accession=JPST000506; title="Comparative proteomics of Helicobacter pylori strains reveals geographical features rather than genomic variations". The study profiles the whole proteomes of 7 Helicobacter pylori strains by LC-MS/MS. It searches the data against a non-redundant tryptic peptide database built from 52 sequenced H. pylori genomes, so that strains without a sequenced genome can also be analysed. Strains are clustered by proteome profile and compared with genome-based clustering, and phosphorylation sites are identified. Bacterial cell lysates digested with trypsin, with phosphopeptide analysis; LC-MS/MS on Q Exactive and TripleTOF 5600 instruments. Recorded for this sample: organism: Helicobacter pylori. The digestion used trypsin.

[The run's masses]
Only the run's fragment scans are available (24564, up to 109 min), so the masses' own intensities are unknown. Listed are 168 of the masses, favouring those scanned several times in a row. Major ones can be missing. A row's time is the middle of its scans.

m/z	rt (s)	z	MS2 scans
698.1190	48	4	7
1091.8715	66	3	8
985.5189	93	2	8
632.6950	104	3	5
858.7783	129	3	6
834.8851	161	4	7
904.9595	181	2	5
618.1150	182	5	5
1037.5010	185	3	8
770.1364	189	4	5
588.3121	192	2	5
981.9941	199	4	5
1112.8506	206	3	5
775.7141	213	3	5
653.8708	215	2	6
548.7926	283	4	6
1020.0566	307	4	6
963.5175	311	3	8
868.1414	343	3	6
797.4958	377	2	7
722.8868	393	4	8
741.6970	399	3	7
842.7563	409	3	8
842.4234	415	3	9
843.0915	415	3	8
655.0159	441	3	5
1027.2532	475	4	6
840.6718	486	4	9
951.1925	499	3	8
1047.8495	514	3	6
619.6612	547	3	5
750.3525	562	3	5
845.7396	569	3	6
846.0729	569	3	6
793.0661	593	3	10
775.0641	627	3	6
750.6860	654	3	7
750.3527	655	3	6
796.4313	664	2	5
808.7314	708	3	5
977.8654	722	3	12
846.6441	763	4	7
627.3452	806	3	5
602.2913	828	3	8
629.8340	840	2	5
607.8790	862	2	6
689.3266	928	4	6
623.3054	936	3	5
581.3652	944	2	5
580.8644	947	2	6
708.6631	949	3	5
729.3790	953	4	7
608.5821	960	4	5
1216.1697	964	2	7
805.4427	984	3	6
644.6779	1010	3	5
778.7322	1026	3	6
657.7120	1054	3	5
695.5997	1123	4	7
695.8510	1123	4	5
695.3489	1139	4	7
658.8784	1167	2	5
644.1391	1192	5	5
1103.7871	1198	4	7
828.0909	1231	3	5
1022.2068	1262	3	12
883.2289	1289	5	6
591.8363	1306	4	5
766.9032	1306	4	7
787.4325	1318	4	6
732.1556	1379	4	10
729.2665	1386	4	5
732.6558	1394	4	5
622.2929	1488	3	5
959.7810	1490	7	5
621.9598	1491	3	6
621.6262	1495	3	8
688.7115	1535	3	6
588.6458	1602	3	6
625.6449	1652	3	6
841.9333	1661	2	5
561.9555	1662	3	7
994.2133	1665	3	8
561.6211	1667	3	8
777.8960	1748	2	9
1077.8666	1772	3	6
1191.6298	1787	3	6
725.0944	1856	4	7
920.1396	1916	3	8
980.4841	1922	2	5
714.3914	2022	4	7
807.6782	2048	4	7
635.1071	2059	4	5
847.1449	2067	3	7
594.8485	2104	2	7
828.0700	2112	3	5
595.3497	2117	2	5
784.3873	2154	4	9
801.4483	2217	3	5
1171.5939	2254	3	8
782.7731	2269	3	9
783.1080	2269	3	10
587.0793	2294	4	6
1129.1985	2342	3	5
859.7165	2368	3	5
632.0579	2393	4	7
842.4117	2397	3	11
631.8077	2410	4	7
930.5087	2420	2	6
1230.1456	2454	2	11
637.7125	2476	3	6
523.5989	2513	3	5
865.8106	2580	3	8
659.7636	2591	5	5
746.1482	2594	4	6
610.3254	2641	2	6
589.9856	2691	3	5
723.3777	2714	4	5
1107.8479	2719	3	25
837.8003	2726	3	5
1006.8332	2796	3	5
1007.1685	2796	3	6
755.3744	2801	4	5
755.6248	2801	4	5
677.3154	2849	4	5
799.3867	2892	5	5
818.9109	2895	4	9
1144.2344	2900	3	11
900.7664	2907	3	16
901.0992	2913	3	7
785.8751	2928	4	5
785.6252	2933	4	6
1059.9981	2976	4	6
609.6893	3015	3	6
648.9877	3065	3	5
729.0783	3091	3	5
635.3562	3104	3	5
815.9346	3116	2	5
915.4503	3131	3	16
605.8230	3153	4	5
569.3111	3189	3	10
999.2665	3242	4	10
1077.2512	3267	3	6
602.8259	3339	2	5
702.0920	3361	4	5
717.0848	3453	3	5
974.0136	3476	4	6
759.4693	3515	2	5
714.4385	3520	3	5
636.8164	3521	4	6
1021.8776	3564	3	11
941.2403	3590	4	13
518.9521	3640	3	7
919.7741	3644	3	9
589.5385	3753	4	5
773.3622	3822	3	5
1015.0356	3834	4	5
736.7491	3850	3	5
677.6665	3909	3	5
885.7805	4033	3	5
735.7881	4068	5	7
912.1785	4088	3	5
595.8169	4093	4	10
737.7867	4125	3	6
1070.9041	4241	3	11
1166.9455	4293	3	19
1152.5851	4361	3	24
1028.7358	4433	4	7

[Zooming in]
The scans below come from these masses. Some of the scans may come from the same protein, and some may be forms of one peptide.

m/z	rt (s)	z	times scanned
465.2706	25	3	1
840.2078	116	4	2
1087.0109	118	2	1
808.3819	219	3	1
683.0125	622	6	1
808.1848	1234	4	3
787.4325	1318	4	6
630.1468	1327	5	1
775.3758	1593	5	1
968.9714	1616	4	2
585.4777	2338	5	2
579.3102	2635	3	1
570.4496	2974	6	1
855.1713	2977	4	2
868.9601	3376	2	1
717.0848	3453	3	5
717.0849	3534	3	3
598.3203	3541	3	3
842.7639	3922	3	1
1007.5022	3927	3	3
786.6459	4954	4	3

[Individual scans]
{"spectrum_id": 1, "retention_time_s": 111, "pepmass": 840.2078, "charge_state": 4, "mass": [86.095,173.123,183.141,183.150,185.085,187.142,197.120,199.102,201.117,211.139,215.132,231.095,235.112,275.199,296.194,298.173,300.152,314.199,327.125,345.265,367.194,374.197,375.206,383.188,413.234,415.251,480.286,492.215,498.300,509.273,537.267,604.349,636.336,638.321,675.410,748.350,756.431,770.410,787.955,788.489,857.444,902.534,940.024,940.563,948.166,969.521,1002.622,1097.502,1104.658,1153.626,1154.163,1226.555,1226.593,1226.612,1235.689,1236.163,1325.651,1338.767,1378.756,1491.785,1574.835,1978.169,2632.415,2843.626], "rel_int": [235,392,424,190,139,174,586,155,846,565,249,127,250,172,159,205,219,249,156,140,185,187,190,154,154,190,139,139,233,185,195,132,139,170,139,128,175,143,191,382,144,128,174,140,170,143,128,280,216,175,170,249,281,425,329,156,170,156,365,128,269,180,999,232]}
Annotation: 675.41 [y6], 788.49 [y7], 1002.62 [y9], 940.02 [y17(2+)], 1153.63 [y21(2+)], 2632.42 [y23], 948.17 [y25(3+)], 415.25 [b4], 857.44 [b15(2+)], 296.19 [b3-H2O], 498.30 [b5-H2O], 300.15 [internal-TTP], 537.27 [internal-PIYY], 636.34 [internal-PIYYV], 86.10 [Imm-L/I]
Proposed sequence: SLITTPIYYVNDVPHIGHAYTTLIADTLKK
Chance of being right: 90%
Not ruled out: -

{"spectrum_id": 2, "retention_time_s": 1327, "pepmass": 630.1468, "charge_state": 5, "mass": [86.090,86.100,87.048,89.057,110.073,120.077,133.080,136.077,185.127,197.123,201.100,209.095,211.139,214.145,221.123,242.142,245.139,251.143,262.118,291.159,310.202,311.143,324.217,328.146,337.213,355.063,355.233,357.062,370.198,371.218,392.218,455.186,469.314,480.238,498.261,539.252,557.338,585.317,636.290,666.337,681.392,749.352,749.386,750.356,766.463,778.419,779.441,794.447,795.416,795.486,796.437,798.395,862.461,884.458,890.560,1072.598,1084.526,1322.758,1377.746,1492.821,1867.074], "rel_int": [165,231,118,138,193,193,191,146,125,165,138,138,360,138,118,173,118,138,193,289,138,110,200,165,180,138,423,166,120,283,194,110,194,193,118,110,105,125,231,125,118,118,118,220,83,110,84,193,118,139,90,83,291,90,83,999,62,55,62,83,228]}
Annotation: 392.22 [y4], 636.29 [y6], 862.46 [y8], 1072.60 [y10], 1322.76 [y12], 355.23 [b3], 795.49 [b7], 890.56 [b8-H2O], 681.39 [internal-PIILDE], 110.07 [Imm-H], 136.08 [Imm-Y]
Proposed sequence: QILIQQALGSNDPIVYAHLPIILDETSGK
Chance of being right: 65%
Not ruled out: QILIQEALGSNNPIVYAHLPIILDETSGK - 25%

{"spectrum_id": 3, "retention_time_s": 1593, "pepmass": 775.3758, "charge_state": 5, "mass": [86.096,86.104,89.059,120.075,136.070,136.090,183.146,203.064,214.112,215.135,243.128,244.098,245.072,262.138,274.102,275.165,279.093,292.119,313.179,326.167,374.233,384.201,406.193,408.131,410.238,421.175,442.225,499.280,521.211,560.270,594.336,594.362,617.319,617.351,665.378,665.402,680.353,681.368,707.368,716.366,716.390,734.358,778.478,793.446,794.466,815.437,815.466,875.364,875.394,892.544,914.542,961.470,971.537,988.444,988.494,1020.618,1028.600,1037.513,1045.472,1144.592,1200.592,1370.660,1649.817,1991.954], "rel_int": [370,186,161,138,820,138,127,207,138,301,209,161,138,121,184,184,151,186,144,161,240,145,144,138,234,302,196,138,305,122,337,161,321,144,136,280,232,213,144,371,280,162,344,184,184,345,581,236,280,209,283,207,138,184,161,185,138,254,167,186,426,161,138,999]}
Annotation: 680.35 [y5], 793.45 [y6], 1037.51 [y8], 1200.59 [y9], 1370.66 [y11], 243.13 [b2], 406.19 [b3], 734.36 [b6], 499.28 [y4-H2O], 716.37 [b6-H2O], 215.14 [a2], 86.10 [Imm-L/I]
Proposed sequence: IEYLNTLSHHYYNLDDPIVSDAVYDELYQELK
Chance of being right: 60%
Not ruled out: -
Probably co-isolated: APLAQIAINAGYDGGVVVNEVQK [z=3] - 374.23 [y3], 617.32 [y5], 716.39 [y6], 778.48 [b8], 971.54 [y9]

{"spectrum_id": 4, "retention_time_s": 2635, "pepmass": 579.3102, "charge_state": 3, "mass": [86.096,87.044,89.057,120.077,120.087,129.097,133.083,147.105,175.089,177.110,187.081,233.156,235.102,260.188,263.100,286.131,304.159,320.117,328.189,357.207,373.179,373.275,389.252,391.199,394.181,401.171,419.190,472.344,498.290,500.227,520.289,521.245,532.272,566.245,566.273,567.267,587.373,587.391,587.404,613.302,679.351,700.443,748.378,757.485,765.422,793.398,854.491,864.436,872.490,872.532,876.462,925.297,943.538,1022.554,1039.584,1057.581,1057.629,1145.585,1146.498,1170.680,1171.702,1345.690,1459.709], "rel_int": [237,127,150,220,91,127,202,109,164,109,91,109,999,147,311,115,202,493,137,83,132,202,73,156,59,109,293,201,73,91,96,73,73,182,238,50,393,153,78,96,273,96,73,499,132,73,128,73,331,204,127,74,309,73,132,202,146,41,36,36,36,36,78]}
Annotation: 373.28 [y3], 472.34 [y4], 587.37 [y5], 700.44 [y6], 757.49 [y7], 872.49 [y8], 943.54 [y9], 1057.58 [y10], 1170.68 [y11], 263.10 [b2], 320.12 [b3], 419.19 [b4], 679.35 [b6], 793.40 [b7], 864.44 [b8], 854.49 [y8-H2O], 1039.58 [y10-H2O], 520.29 [y10-H2O(2+)], 1459.71 [b14-NH3], 235.10 [a2], 86.10 [Imm-L/I], 120.08 [Imm-F]
Proposed sequence: DFGVFINADGIDVLIK
Chance of being right: 99%
Not ruled out: -

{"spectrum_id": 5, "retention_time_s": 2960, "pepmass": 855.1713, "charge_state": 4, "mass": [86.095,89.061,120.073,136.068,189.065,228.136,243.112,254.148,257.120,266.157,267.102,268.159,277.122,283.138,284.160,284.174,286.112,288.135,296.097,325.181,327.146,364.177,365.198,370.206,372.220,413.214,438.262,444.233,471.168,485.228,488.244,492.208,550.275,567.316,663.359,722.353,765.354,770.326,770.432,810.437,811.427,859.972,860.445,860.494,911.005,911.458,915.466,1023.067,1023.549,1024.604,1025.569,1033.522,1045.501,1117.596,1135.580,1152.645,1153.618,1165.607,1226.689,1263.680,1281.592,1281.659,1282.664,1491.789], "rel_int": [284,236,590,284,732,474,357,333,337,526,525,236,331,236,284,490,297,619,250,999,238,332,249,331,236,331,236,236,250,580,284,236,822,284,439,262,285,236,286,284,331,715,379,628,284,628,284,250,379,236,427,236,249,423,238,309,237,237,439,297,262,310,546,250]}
Annotation: 284.17 [y2], 413.21 [y3], 550.28 [y4], 663.36 [y5], 810.44 [y6], 911.46 [y7], 1281.66 [y10], 811.43 [y13(2+)], 859.97 [y14(2+)], 288.14 [b3], 770.43 [b8], 1045.50 [b10], 1135.58 [y9-NH3], 471.17 [internal-C(cam)YF], 492.21 [internal-FENT], 567.32 [internal-PLNLE], 86.10 [Imm-L/I]
Proposed sequence: GMVLGQALDC(cam)YFENTPLNLEQLTFLHEHK
Chance of being right: 90%
Not ruled out: -

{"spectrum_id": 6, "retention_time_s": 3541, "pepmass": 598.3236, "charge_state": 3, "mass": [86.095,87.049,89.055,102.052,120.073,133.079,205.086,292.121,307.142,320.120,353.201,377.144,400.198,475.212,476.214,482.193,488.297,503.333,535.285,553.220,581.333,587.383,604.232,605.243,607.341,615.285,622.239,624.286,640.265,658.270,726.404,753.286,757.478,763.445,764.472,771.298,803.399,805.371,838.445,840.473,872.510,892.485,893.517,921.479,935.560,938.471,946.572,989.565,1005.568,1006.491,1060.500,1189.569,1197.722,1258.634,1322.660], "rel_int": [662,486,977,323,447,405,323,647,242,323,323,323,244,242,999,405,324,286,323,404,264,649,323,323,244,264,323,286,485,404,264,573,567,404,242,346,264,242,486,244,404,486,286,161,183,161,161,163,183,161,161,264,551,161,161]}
Annotation: 587.38 [y5], 757.48 [y7], 872.51 [y8], 320.12 [b2], 377.14 [b3], 476.21 [b4], 1189.57 [b11-NH3], 86.10 [Imm-L/I]
Proposed sequence: (cam)-DFGVFINADGIDVLIK
Chance of being right: 30%
Not ruled out: D(cam)FGVFINADGIDVLIK - 5%

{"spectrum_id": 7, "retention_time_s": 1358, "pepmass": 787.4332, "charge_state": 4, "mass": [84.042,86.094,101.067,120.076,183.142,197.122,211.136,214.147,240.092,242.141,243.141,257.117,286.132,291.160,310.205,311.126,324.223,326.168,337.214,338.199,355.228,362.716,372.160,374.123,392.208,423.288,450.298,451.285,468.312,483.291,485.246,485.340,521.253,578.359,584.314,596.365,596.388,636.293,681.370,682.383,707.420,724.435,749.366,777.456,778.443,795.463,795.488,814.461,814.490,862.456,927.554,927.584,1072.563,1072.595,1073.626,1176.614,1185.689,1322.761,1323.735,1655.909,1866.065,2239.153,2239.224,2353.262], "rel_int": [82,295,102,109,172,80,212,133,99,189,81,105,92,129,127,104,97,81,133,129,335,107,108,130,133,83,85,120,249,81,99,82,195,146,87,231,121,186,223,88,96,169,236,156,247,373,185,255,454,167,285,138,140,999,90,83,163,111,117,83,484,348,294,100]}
Annotation: 392.21 [y4], 521.25 [y5], 636.29 [y6], 749.37 [y7], 862.46 [y8], 1072.60 [y10], 1185.69 [y11], 1655.91 [y15], 1866.07 [y17], 2239.15 [y21], 1176.61 [y22(2+)], 355.23 [b3], 468.31 [b4], 596.37 [b5], 724.44 [b6], 795.46 [b7], 450.30 [b4-H2O], 451.29 [b4-NH3], 578.36 [b5-H2O], 707.42 [b6-NH3], 777.46 [b7-H2O], 778.44 [b7-NH3], 326.17 [internal-DPI], 483.29 [internal-LIQQ], 485.25 [internal-YAHL], 681.37 [internal-PIVYAH], 86.09 [Imm-L/I]
Proposed sequence: QILIQQALGSNDPIVYAHLPIILDETSGK
Chance of being right: 99%
Not ruled out: -

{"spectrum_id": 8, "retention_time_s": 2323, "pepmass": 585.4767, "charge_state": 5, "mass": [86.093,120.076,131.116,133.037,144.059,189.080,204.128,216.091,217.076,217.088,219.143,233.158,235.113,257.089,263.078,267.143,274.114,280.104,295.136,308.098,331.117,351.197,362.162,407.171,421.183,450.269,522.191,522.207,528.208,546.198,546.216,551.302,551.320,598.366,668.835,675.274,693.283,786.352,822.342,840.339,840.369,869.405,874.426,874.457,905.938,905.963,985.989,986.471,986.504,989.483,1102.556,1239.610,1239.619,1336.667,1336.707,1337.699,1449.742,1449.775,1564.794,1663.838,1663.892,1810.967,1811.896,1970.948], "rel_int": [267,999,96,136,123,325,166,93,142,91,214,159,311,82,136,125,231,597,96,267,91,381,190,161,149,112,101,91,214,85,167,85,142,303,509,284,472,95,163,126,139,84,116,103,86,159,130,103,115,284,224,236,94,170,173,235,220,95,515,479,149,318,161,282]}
Annotation: 351.20 [y3], 450.27 [y4], 551.32 [y5], 874.46 [y8], 989.48 [y9], 1102.56 [y10], 1239.61 [y11], 1336.67 [y12], 668.84 [y12(2+)], 1449.74 [y13], 1564.79 [y14], 1663.84 [y15], 905.96 [y16(2+)], 1970.95 [y17], 985.99 [y17(2+)], 546.22 [b6], 693.28 [b7], 840.34 [b8], 528.21 [b6-H2O], 675.27 [b7-H2O], 822.34 [b8-H2O]
Proposed sequence: DTGGSQFFLC(cam)FVDLPHLDGEHTVFGK
Chance of being right: 99%
Not ruled out: -

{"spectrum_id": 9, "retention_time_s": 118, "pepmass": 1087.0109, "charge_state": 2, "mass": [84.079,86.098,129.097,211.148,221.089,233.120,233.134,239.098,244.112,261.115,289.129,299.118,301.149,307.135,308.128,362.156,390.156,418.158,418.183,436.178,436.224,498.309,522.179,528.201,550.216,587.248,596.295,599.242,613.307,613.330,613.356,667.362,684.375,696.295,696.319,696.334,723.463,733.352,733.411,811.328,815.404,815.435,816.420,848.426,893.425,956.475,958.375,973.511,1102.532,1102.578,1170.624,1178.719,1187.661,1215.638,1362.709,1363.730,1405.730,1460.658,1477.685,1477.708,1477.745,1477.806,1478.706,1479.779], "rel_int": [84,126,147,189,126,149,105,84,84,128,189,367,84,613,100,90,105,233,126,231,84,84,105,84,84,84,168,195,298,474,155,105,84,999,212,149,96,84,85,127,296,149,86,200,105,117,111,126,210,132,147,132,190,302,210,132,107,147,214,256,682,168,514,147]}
Annotation: 436.18 [y3], 599.24 [y4], 696.30 [y5], 811.33 [y6], 498.31 [b4], 613.33 [b5], 684.38 [b6], 815.40 [b7], 1102.53 [b9], 1215.64 [b10], 1362.71 [b11], 1477.71 [b12], 418.18 [y3-H2O], 596.30 [b5-NH3], 86.10 [Imm-L/I]
Proposed sequence: RVLEDAMWTLFDPYEC(cam)K
Chance of being right: 99%
Not ruled out: -

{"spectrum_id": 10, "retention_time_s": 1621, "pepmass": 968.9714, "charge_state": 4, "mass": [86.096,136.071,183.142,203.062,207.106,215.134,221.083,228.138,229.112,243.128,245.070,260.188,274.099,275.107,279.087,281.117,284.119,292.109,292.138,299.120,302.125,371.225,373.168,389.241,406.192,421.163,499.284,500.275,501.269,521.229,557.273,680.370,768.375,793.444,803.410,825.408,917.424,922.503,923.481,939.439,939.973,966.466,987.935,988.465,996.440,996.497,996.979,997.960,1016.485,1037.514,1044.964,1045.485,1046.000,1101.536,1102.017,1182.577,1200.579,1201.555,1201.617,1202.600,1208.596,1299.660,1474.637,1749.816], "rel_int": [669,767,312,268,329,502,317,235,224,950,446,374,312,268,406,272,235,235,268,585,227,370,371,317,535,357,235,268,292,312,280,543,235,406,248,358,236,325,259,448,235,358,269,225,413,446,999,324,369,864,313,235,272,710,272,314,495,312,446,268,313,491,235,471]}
Annotation: 389.24 [y3], 680.37 [y5], 793.44 [y6], 922.50 [y7], 1037.51 [y8], 1200.58 [y9], 1299.66 [y10], 406.19 [b3], 1208.60 [b10], 1101.54 [b18(2+)], 371.23 [y3-H2O], 499.28 [y4-H2O], 500.28 [y4-NH3], 1182.58 [y9-H2O], 501.27 [b4-H2O], 987.94 [b16-NH3(2+)], 521.23 [internal-YDEL], 86.10 [Imm-L/I]
Proposed sequence: IEYLNTLSHHYYNLDDPIVSDAVYDELYQELK
Chance of being right: 90%
Not ruled out: -

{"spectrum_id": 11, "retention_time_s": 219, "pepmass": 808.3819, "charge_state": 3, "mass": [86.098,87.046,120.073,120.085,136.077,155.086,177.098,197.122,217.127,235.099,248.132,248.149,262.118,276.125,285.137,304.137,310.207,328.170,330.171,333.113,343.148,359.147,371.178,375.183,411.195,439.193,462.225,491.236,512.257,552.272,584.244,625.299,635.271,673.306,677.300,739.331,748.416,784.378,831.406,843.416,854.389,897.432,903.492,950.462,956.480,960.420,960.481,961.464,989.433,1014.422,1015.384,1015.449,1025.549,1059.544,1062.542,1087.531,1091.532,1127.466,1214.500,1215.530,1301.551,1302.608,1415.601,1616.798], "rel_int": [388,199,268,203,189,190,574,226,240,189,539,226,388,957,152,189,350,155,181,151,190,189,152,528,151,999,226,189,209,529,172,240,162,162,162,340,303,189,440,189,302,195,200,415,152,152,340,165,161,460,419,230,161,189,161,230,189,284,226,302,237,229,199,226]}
Annotation: 462.23 [y4], 625.30 [y5], 739.33 [y6], 1127.47 [y9], 1214.50 [y10], 1301.55 [y11], 1415.60 [y12], 439.19 [b3], 552.27 [b4], 748.42 [b6], 304.14 [y5-H2O(2+)], 177.10 [a1], 411.20 [a3], 310.21 [internal-IPV], 86.10 [Imm-L/I], 136.08 [Imm-Y]
Proposed sequence: (cam)-FAYIPVIFNSSIC(cam)DNYSAER
Chance of being right: 75%
Not ruled out: -

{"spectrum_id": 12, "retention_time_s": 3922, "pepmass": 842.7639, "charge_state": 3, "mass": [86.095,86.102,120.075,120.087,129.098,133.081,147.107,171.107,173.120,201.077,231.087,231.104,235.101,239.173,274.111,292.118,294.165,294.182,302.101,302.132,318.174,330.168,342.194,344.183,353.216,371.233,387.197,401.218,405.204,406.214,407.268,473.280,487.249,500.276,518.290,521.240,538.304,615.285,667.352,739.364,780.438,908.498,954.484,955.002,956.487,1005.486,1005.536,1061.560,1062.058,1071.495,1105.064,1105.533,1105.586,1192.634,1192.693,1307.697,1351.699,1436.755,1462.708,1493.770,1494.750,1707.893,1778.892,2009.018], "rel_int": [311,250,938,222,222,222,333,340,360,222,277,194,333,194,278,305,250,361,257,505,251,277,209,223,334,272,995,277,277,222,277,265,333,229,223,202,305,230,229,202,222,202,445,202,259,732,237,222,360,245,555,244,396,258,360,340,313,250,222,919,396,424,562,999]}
Annotation: 294.18 [y2], 407.27 [y3], 538.30 [y4], 667.35 [y5], 780.44 [y6], 1192.69 [y10], 1307.70 [y11], 1436.76 [y12], 1493.77 [y13], 1707.89 [y15], 1778.89 [y16], 954.48 [y17(2+)], 2009.02 [y18], 1061.56 [y19(2+)], 1105.06 [y20(2+)], 518.29 [b5], 1005.54 [y8-NH3], 387.20 [b4-H2O], 302.10 [internal-DGE], 344.18 [internal-ITE], 371.23 [internal-KLE], 86.10 [Imm-L/I], 1062.06 [y19(2+) iso1]
Proposed sequence: LGFSITEAVDGEDGLNKLEMLFK
Chance of being right: 99%
Not ruled out: -

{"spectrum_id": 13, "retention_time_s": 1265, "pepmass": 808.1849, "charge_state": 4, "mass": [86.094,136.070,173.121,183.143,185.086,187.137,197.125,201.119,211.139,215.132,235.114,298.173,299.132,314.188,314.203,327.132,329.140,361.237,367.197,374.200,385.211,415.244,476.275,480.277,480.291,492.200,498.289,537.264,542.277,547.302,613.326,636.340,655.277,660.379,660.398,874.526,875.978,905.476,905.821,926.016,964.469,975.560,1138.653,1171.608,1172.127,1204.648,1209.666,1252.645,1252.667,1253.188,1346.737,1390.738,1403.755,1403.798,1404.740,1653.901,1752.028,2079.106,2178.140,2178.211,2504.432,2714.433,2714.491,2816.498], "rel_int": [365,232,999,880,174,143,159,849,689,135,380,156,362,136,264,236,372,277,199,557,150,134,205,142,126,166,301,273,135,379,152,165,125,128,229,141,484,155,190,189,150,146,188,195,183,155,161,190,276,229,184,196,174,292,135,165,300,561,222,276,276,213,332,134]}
Against scan 1, this peptide measures about 128.09 Da lighter. Shifted by that mass, divided by the ion's charge: scan 1's y7 to 660.40 (y6 here), y9 to 874.53 (y8 here), y17(2+) to 875.98 (y16(2+) here), y25(3+) to 905.48 (y24(3+) here).
Annotation: 476.28 [y4], 547.30 [y5], 660.40 [y6], 874.53 [y8], 975.56 [y9], 1138.65 [y10], 1209.67 [y11], 1346.74 [y12], 1403.76 [y13], 1653.90 [y15], 875.98 [y16(2+)], 2079.11 [y19], 2178.14 [y20], 1252.65 [y22(2+)], 2714.43 [y24], 905.48 [y24(3+)], 314.20 [b3], 498.29 [b5-H2O], 613.33 [internal-PHIGHA], 636.34 [internal-PIYYV], 86.09 [Imm-L/I]
Proposed sequence: SLITTPIYYVNDVPHIGHAYTTLIADTLK
Chance of being right: 99%
Not ruled out: -

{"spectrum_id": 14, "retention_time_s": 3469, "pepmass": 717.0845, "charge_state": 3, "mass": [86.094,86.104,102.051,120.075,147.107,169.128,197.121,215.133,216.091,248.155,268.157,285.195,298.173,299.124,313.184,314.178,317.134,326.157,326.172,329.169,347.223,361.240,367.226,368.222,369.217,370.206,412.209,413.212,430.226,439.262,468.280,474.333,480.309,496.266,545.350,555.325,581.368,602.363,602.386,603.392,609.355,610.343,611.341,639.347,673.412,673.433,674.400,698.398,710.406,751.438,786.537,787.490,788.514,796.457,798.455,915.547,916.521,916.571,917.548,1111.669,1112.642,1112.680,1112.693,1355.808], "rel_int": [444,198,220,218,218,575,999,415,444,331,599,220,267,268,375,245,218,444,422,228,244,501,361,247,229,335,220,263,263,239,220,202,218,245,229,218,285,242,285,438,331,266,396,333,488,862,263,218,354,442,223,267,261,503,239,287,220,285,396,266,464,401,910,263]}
Annotation: 361.24 [y3], 474.33 [y4], 602.39 [y6], 673.43 [y7], 915.55 [y9], 1111.67 [y11], 430.23 [b5], 796.46 [b9], 86.09 [Imm-L/I]
Proposed sequence: SGAITPVAVLEPVEIAGAIITK
Chance of being right: 90%
Not ruled out: -

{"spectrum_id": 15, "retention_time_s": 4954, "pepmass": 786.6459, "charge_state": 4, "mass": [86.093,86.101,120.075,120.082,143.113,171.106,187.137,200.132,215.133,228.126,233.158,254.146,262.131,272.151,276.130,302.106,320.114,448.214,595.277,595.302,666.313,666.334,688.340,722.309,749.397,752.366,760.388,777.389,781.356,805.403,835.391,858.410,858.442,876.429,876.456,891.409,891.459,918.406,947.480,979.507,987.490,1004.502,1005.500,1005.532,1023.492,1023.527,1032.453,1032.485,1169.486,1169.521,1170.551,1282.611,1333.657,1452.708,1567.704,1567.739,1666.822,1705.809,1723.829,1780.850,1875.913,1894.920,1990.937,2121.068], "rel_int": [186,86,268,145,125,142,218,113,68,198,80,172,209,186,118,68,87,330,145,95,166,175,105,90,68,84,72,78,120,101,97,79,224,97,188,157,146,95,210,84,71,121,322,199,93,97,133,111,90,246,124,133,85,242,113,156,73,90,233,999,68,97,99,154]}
Annotation: 448.21 [y3], 595.28 [y4], 666.33 [y5], 781.36 [y6], 918.41 [y7], 1032.45 [y8], 1169.52 [y9], 1282.61 [y10], 1452.71 [y12], 1567.74 [y13], 1666.82 [y14], 1723.83 [y15], 1780.85 [y16], 947.48 [y17(2+)], 1004.50 [y18(2+)], 2121.07 [y19], 805.40 [b8], 876.46 [b9], 1023.53 [b10], 1705.81 [y15-H2O], 1875.91 [y17-H2O], 1990.94 [y18-NH3], 254.15 [b3-H2O], 858.44 [b9-H2O], 1005.50 [b10-H2O], 120.08 [Imm-F]
Proposed sequence: VATLTDFGAFLNLGGVDGLLHNHDAFWDK
Chance of being right: 99%
Not ruled out: -

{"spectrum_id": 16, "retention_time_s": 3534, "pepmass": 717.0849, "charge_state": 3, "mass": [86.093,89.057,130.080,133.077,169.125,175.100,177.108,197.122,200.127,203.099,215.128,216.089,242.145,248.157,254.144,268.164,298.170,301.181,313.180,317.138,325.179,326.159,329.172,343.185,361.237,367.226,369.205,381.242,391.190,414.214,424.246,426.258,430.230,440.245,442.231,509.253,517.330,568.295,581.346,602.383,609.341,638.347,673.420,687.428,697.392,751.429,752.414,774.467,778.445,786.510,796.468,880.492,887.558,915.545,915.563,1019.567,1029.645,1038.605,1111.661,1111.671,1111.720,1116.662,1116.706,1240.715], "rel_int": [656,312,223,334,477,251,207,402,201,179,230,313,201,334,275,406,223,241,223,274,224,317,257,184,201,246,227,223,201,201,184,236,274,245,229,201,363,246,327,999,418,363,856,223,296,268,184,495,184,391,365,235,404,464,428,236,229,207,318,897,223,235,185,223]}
The same precursor as scan 14. Shared peaks include that scan's b5, b9, y6, y7, y9 and y11.
Annotation: 248.16 [y2], 602.38 [y6], 673.42 [y7], 786.51 [y8], 915.55 [y9], 1111.67 [y11], 1240.72 [y12], 430.23 [b5], 697.39 [b8], 796.47 [b9], 778.45 [b9-H2O], 268.16 [internal-PVA]
Proposed sequence: SGAITPVAVLEPVEIAGAIITK
Chance of being right: 90%
Not ruled out: -

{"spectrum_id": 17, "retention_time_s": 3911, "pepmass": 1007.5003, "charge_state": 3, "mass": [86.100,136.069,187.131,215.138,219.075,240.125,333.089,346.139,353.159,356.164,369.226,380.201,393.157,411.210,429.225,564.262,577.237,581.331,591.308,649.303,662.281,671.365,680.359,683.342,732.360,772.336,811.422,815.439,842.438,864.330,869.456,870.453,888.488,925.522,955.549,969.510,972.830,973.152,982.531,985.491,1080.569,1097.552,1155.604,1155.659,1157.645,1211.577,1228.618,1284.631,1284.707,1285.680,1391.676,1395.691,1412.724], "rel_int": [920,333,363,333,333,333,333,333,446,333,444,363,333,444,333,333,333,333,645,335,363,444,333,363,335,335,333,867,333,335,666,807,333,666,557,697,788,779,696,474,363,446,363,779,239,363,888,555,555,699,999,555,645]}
Annotation: -
Proposed sequence: unassigned

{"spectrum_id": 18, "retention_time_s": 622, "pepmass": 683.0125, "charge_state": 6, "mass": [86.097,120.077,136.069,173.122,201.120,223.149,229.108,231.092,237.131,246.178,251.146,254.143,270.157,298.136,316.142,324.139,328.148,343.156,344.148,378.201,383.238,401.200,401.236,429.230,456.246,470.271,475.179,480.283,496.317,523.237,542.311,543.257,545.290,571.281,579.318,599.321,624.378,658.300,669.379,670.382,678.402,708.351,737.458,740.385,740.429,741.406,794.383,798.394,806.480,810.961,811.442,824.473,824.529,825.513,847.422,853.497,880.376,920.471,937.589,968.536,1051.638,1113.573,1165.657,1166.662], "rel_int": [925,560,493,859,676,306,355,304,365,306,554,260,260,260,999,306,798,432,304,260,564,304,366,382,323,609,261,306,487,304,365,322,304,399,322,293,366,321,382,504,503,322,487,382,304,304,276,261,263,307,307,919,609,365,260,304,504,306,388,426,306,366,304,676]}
Annotation: 246.18 [y2], 383.24 [y3], 470.27 [y4], 669.38 [y6], 853.50 [y8], 545.29 [b4], 708.35 [b5], 1113.57 [y10-NH3], 86.10 [Imm-L/I], 670.38 [y6 iso1]
Proposed sequence: FFLHYGDM(ox)TDSSNLIHLIATTKPTEIYNLAAQSHVK at M+1
Chance of being right: 30%
Not ruled out: FFLHYGDM(ox)TDSSN(deam)LIHLIATTKPTEIYNLAAQSHVK - 15%; FFLHYGDM(ox)TDSSNLIHLIATTKPTEIYN(deam)LAAQSHVK - 15%

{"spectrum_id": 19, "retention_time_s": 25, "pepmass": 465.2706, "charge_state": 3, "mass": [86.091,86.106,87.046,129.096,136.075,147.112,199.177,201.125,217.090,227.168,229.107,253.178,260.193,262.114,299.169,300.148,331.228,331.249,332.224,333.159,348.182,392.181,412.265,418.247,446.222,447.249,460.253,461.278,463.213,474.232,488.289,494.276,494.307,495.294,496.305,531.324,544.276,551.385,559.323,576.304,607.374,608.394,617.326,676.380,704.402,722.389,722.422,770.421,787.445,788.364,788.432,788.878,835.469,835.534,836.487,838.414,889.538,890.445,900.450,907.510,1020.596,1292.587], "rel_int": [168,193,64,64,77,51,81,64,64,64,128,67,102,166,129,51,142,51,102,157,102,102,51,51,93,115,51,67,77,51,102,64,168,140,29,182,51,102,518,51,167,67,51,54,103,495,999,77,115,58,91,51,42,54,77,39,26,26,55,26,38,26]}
Annotation: 147.11 [y1], 260.19 [y2], 331.23 [y3], 607.37 [y5], 722.42 [y6], 418.25 [y7(2+)], 488.29 [b4], 559.32 [b5], 787.45 [b7], 704.40 [y6-H2O], 770.42 [b7-NH3], 199.18 [a2], 531.32 [a5], 299.17 [internal-NAL], 392.18 [internal-DLY], 463.21 [internal-DLYA], 136.08 [Imm-Y]
Proposed sequence: LIFNALDLYALK
Chance of being right: 95%
Not ruled out: -

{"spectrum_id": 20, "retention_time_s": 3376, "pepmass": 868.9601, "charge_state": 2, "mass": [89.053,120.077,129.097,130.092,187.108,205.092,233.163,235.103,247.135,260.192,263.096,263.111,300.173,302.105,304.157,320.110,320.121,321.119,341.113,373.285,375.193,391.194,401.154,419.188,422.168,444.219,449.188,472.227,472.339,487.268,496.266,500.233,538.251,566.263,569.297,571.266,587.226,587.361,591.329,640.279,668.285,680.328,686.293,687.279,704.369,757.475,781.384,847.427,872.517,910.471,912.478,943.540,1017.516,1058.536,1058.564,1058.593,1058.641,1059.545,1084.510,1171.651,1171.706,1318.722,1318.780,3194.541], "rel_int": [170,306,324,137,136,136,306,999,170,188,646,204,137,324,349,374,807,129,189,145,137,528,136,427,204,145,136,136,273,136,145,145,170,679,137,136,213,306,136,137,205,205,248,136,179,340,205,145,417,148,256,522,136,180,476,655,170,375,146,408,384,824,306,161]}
Compared with scan 4, the neutral mass is about 1.00 Da heavier. Shared peaks include scan 4's b3, b4, y3, y4, y5, y7 and y9. Shifted by that mass: that scan's y10 to 1058.56, y11 to 1171.65.
Annotation: 260.19 [y2], 373.29 [y3], 472.34 [y4], 587.36 [y5], 757.48 [y7], 872.52 [y8], 943.54 [y9], 1058.56 [y10], 1171.65 [y11], 1318.72 [y12], 320.12 [b3], 419.19 [b4], 566.26 [b5], 235.10 [a2], 391.19 [a4]
Proposed sequence: DFGVFIN(deam)ADGIDVLIK
Chance of being right: 99%
Not ruled out: -

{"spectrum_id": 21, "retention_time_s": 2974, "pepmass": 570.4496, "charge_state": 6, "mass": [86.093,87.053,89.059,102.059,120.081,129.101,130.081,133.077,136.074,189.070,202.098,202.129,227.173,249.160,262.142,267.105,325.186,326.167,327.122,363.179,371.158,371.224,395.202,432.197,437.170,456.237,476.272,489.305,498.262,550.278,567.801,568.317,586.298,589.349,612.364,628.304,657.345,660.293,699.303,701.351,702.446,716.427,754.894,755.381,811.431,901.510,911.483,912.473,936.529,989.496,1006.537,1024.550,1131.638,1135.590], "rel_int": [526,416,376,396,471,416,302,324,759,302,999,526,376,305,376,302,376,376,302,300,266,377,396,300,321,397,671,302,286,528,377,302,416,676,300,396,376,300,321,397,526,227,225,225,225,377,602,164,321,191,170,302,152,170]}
Annotation: 550.28 [y4], 911.48 [y7], 456.24 [y7(2+)], 1024.55 [y8], 754.89 [y12(2+)], 811.43 [y13(2+)], 189.07 [b2], 586.30 [b6], 657.35 [b7], 129.10 [y1-H2O], 395.20 [y3-H2O], 1006.54 [y8-H2O], 1135.59 [y9-NH3], 567.80 [y9-H2O(2+)], 325.19 [internal-PLN], 120.08 [Imm-F], 136.07 [Imm-Y]
Proposed sequence: GMVLGQALDC(cam)YFENTPLNLEQLTFLHEHK
Chance of being right: 90%
Not ruled out: -

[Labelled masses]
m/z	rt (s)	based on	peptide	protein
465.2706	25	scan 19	LIFNALDLYALK	ligA
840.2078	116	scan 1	SLITTPIYYVNDVPHIGHAYTTLIADTLKK	a variant or close relative of metG
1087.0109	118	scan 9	RVLEDAMWTLFDPYEC(cam)K	nrdA
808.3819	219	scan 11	(cam)-FAYIPVIFNSSIC(cam)DNYSAER (uncertain)	cheV3, if the peptide is right
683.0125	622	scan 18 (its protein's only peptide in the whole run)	FFLHYGDM(ox)TDSSNLIHLIATTKPTEIYNLAAQSHVK at M+1 (only a guess)	gmd, if the peptide is right (rests on one peptide)
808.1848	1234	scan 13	SLITTPIYYVNDVPHIGHAYTTLIADTLK	a variant or close relative of metG
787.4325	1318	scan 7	QILIQQALGSNDPIVYAHLPIILDETSGK	a variant or close relative of gltX2
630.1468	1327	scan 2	QILIQQALGSNDPIVYAHLPIILDETSGK (uncertain)	a variant or close relative of gltX2, if the peptide is right
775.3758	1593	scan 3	IEYLNTLSHHYYNLDDPIVSDAVYDELYQELK (uncertain)	a variant or close relative of ligA, if the peptide is right
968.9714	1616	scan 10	IEYLNTLSHHYYNLDDPIVSDAVYDELYQELK	a variant or close relative of ligA
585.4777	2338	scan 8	DTGGSQFFLC(cam)FVDLPHLDGEHTVFGK	Peptidyl-prolyl cis-trans isomerase (A0A221J901)
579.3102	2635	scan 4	DFGVFINADGIDVLIK	rpsA
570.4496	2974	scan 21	GMVLGQALDC(cam)YFENTPLNLEQLTFLHEHK	a variant or close relative of Polyprenyl synthetase family protein (A0AAC8N0N9)
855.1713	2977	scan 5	GMVLGQALDC(cam)YFENTPLNLEQLTFLHEHK	a variant or close relative of Polyprenyl synthetase family protein (A0AAC8N0N9)
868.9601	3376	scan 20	DFGVFIN(deam)ADGIDVLIK	rpsA
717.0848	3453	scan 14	SGAITPVAVLEPVEIAGAIITK	a variant or close relative of ligA
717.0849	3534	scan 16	SGAITPVAVLEPVEIAGAIITK	a variant or close relative of ligA
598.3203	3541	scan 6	(cam)-DFGVFINADGIDVLIK (only a guess)	rpsA, if the peptide is right
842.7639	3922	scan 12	LGFSITEAVDGEDGLNKLEMLFK	cheV3
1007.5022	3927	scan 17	no label	-
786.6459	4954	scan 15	VATLTDFGAFLNLGGVDGLLHNHDAFWDK	rpsA

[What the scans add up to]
- Scans 1 and 13: 2 peptides of Methionine--tRNA ligase (metG, P56127) or of its close relatives.
- Scans 4, 15 and 20: 2 peptides of Small ribosomal subunit protein bS1 (rpsA, P56008). These scans cover residues 383-411 and 473-488 of its 556 residues. Scan 6 may belong here too.
- Scans 10, 14, 16 and 19: 3 peptides of DNA ligase (ligA, A0A7K1P1I3) or of its close relatives. Scan 3 may belong here too.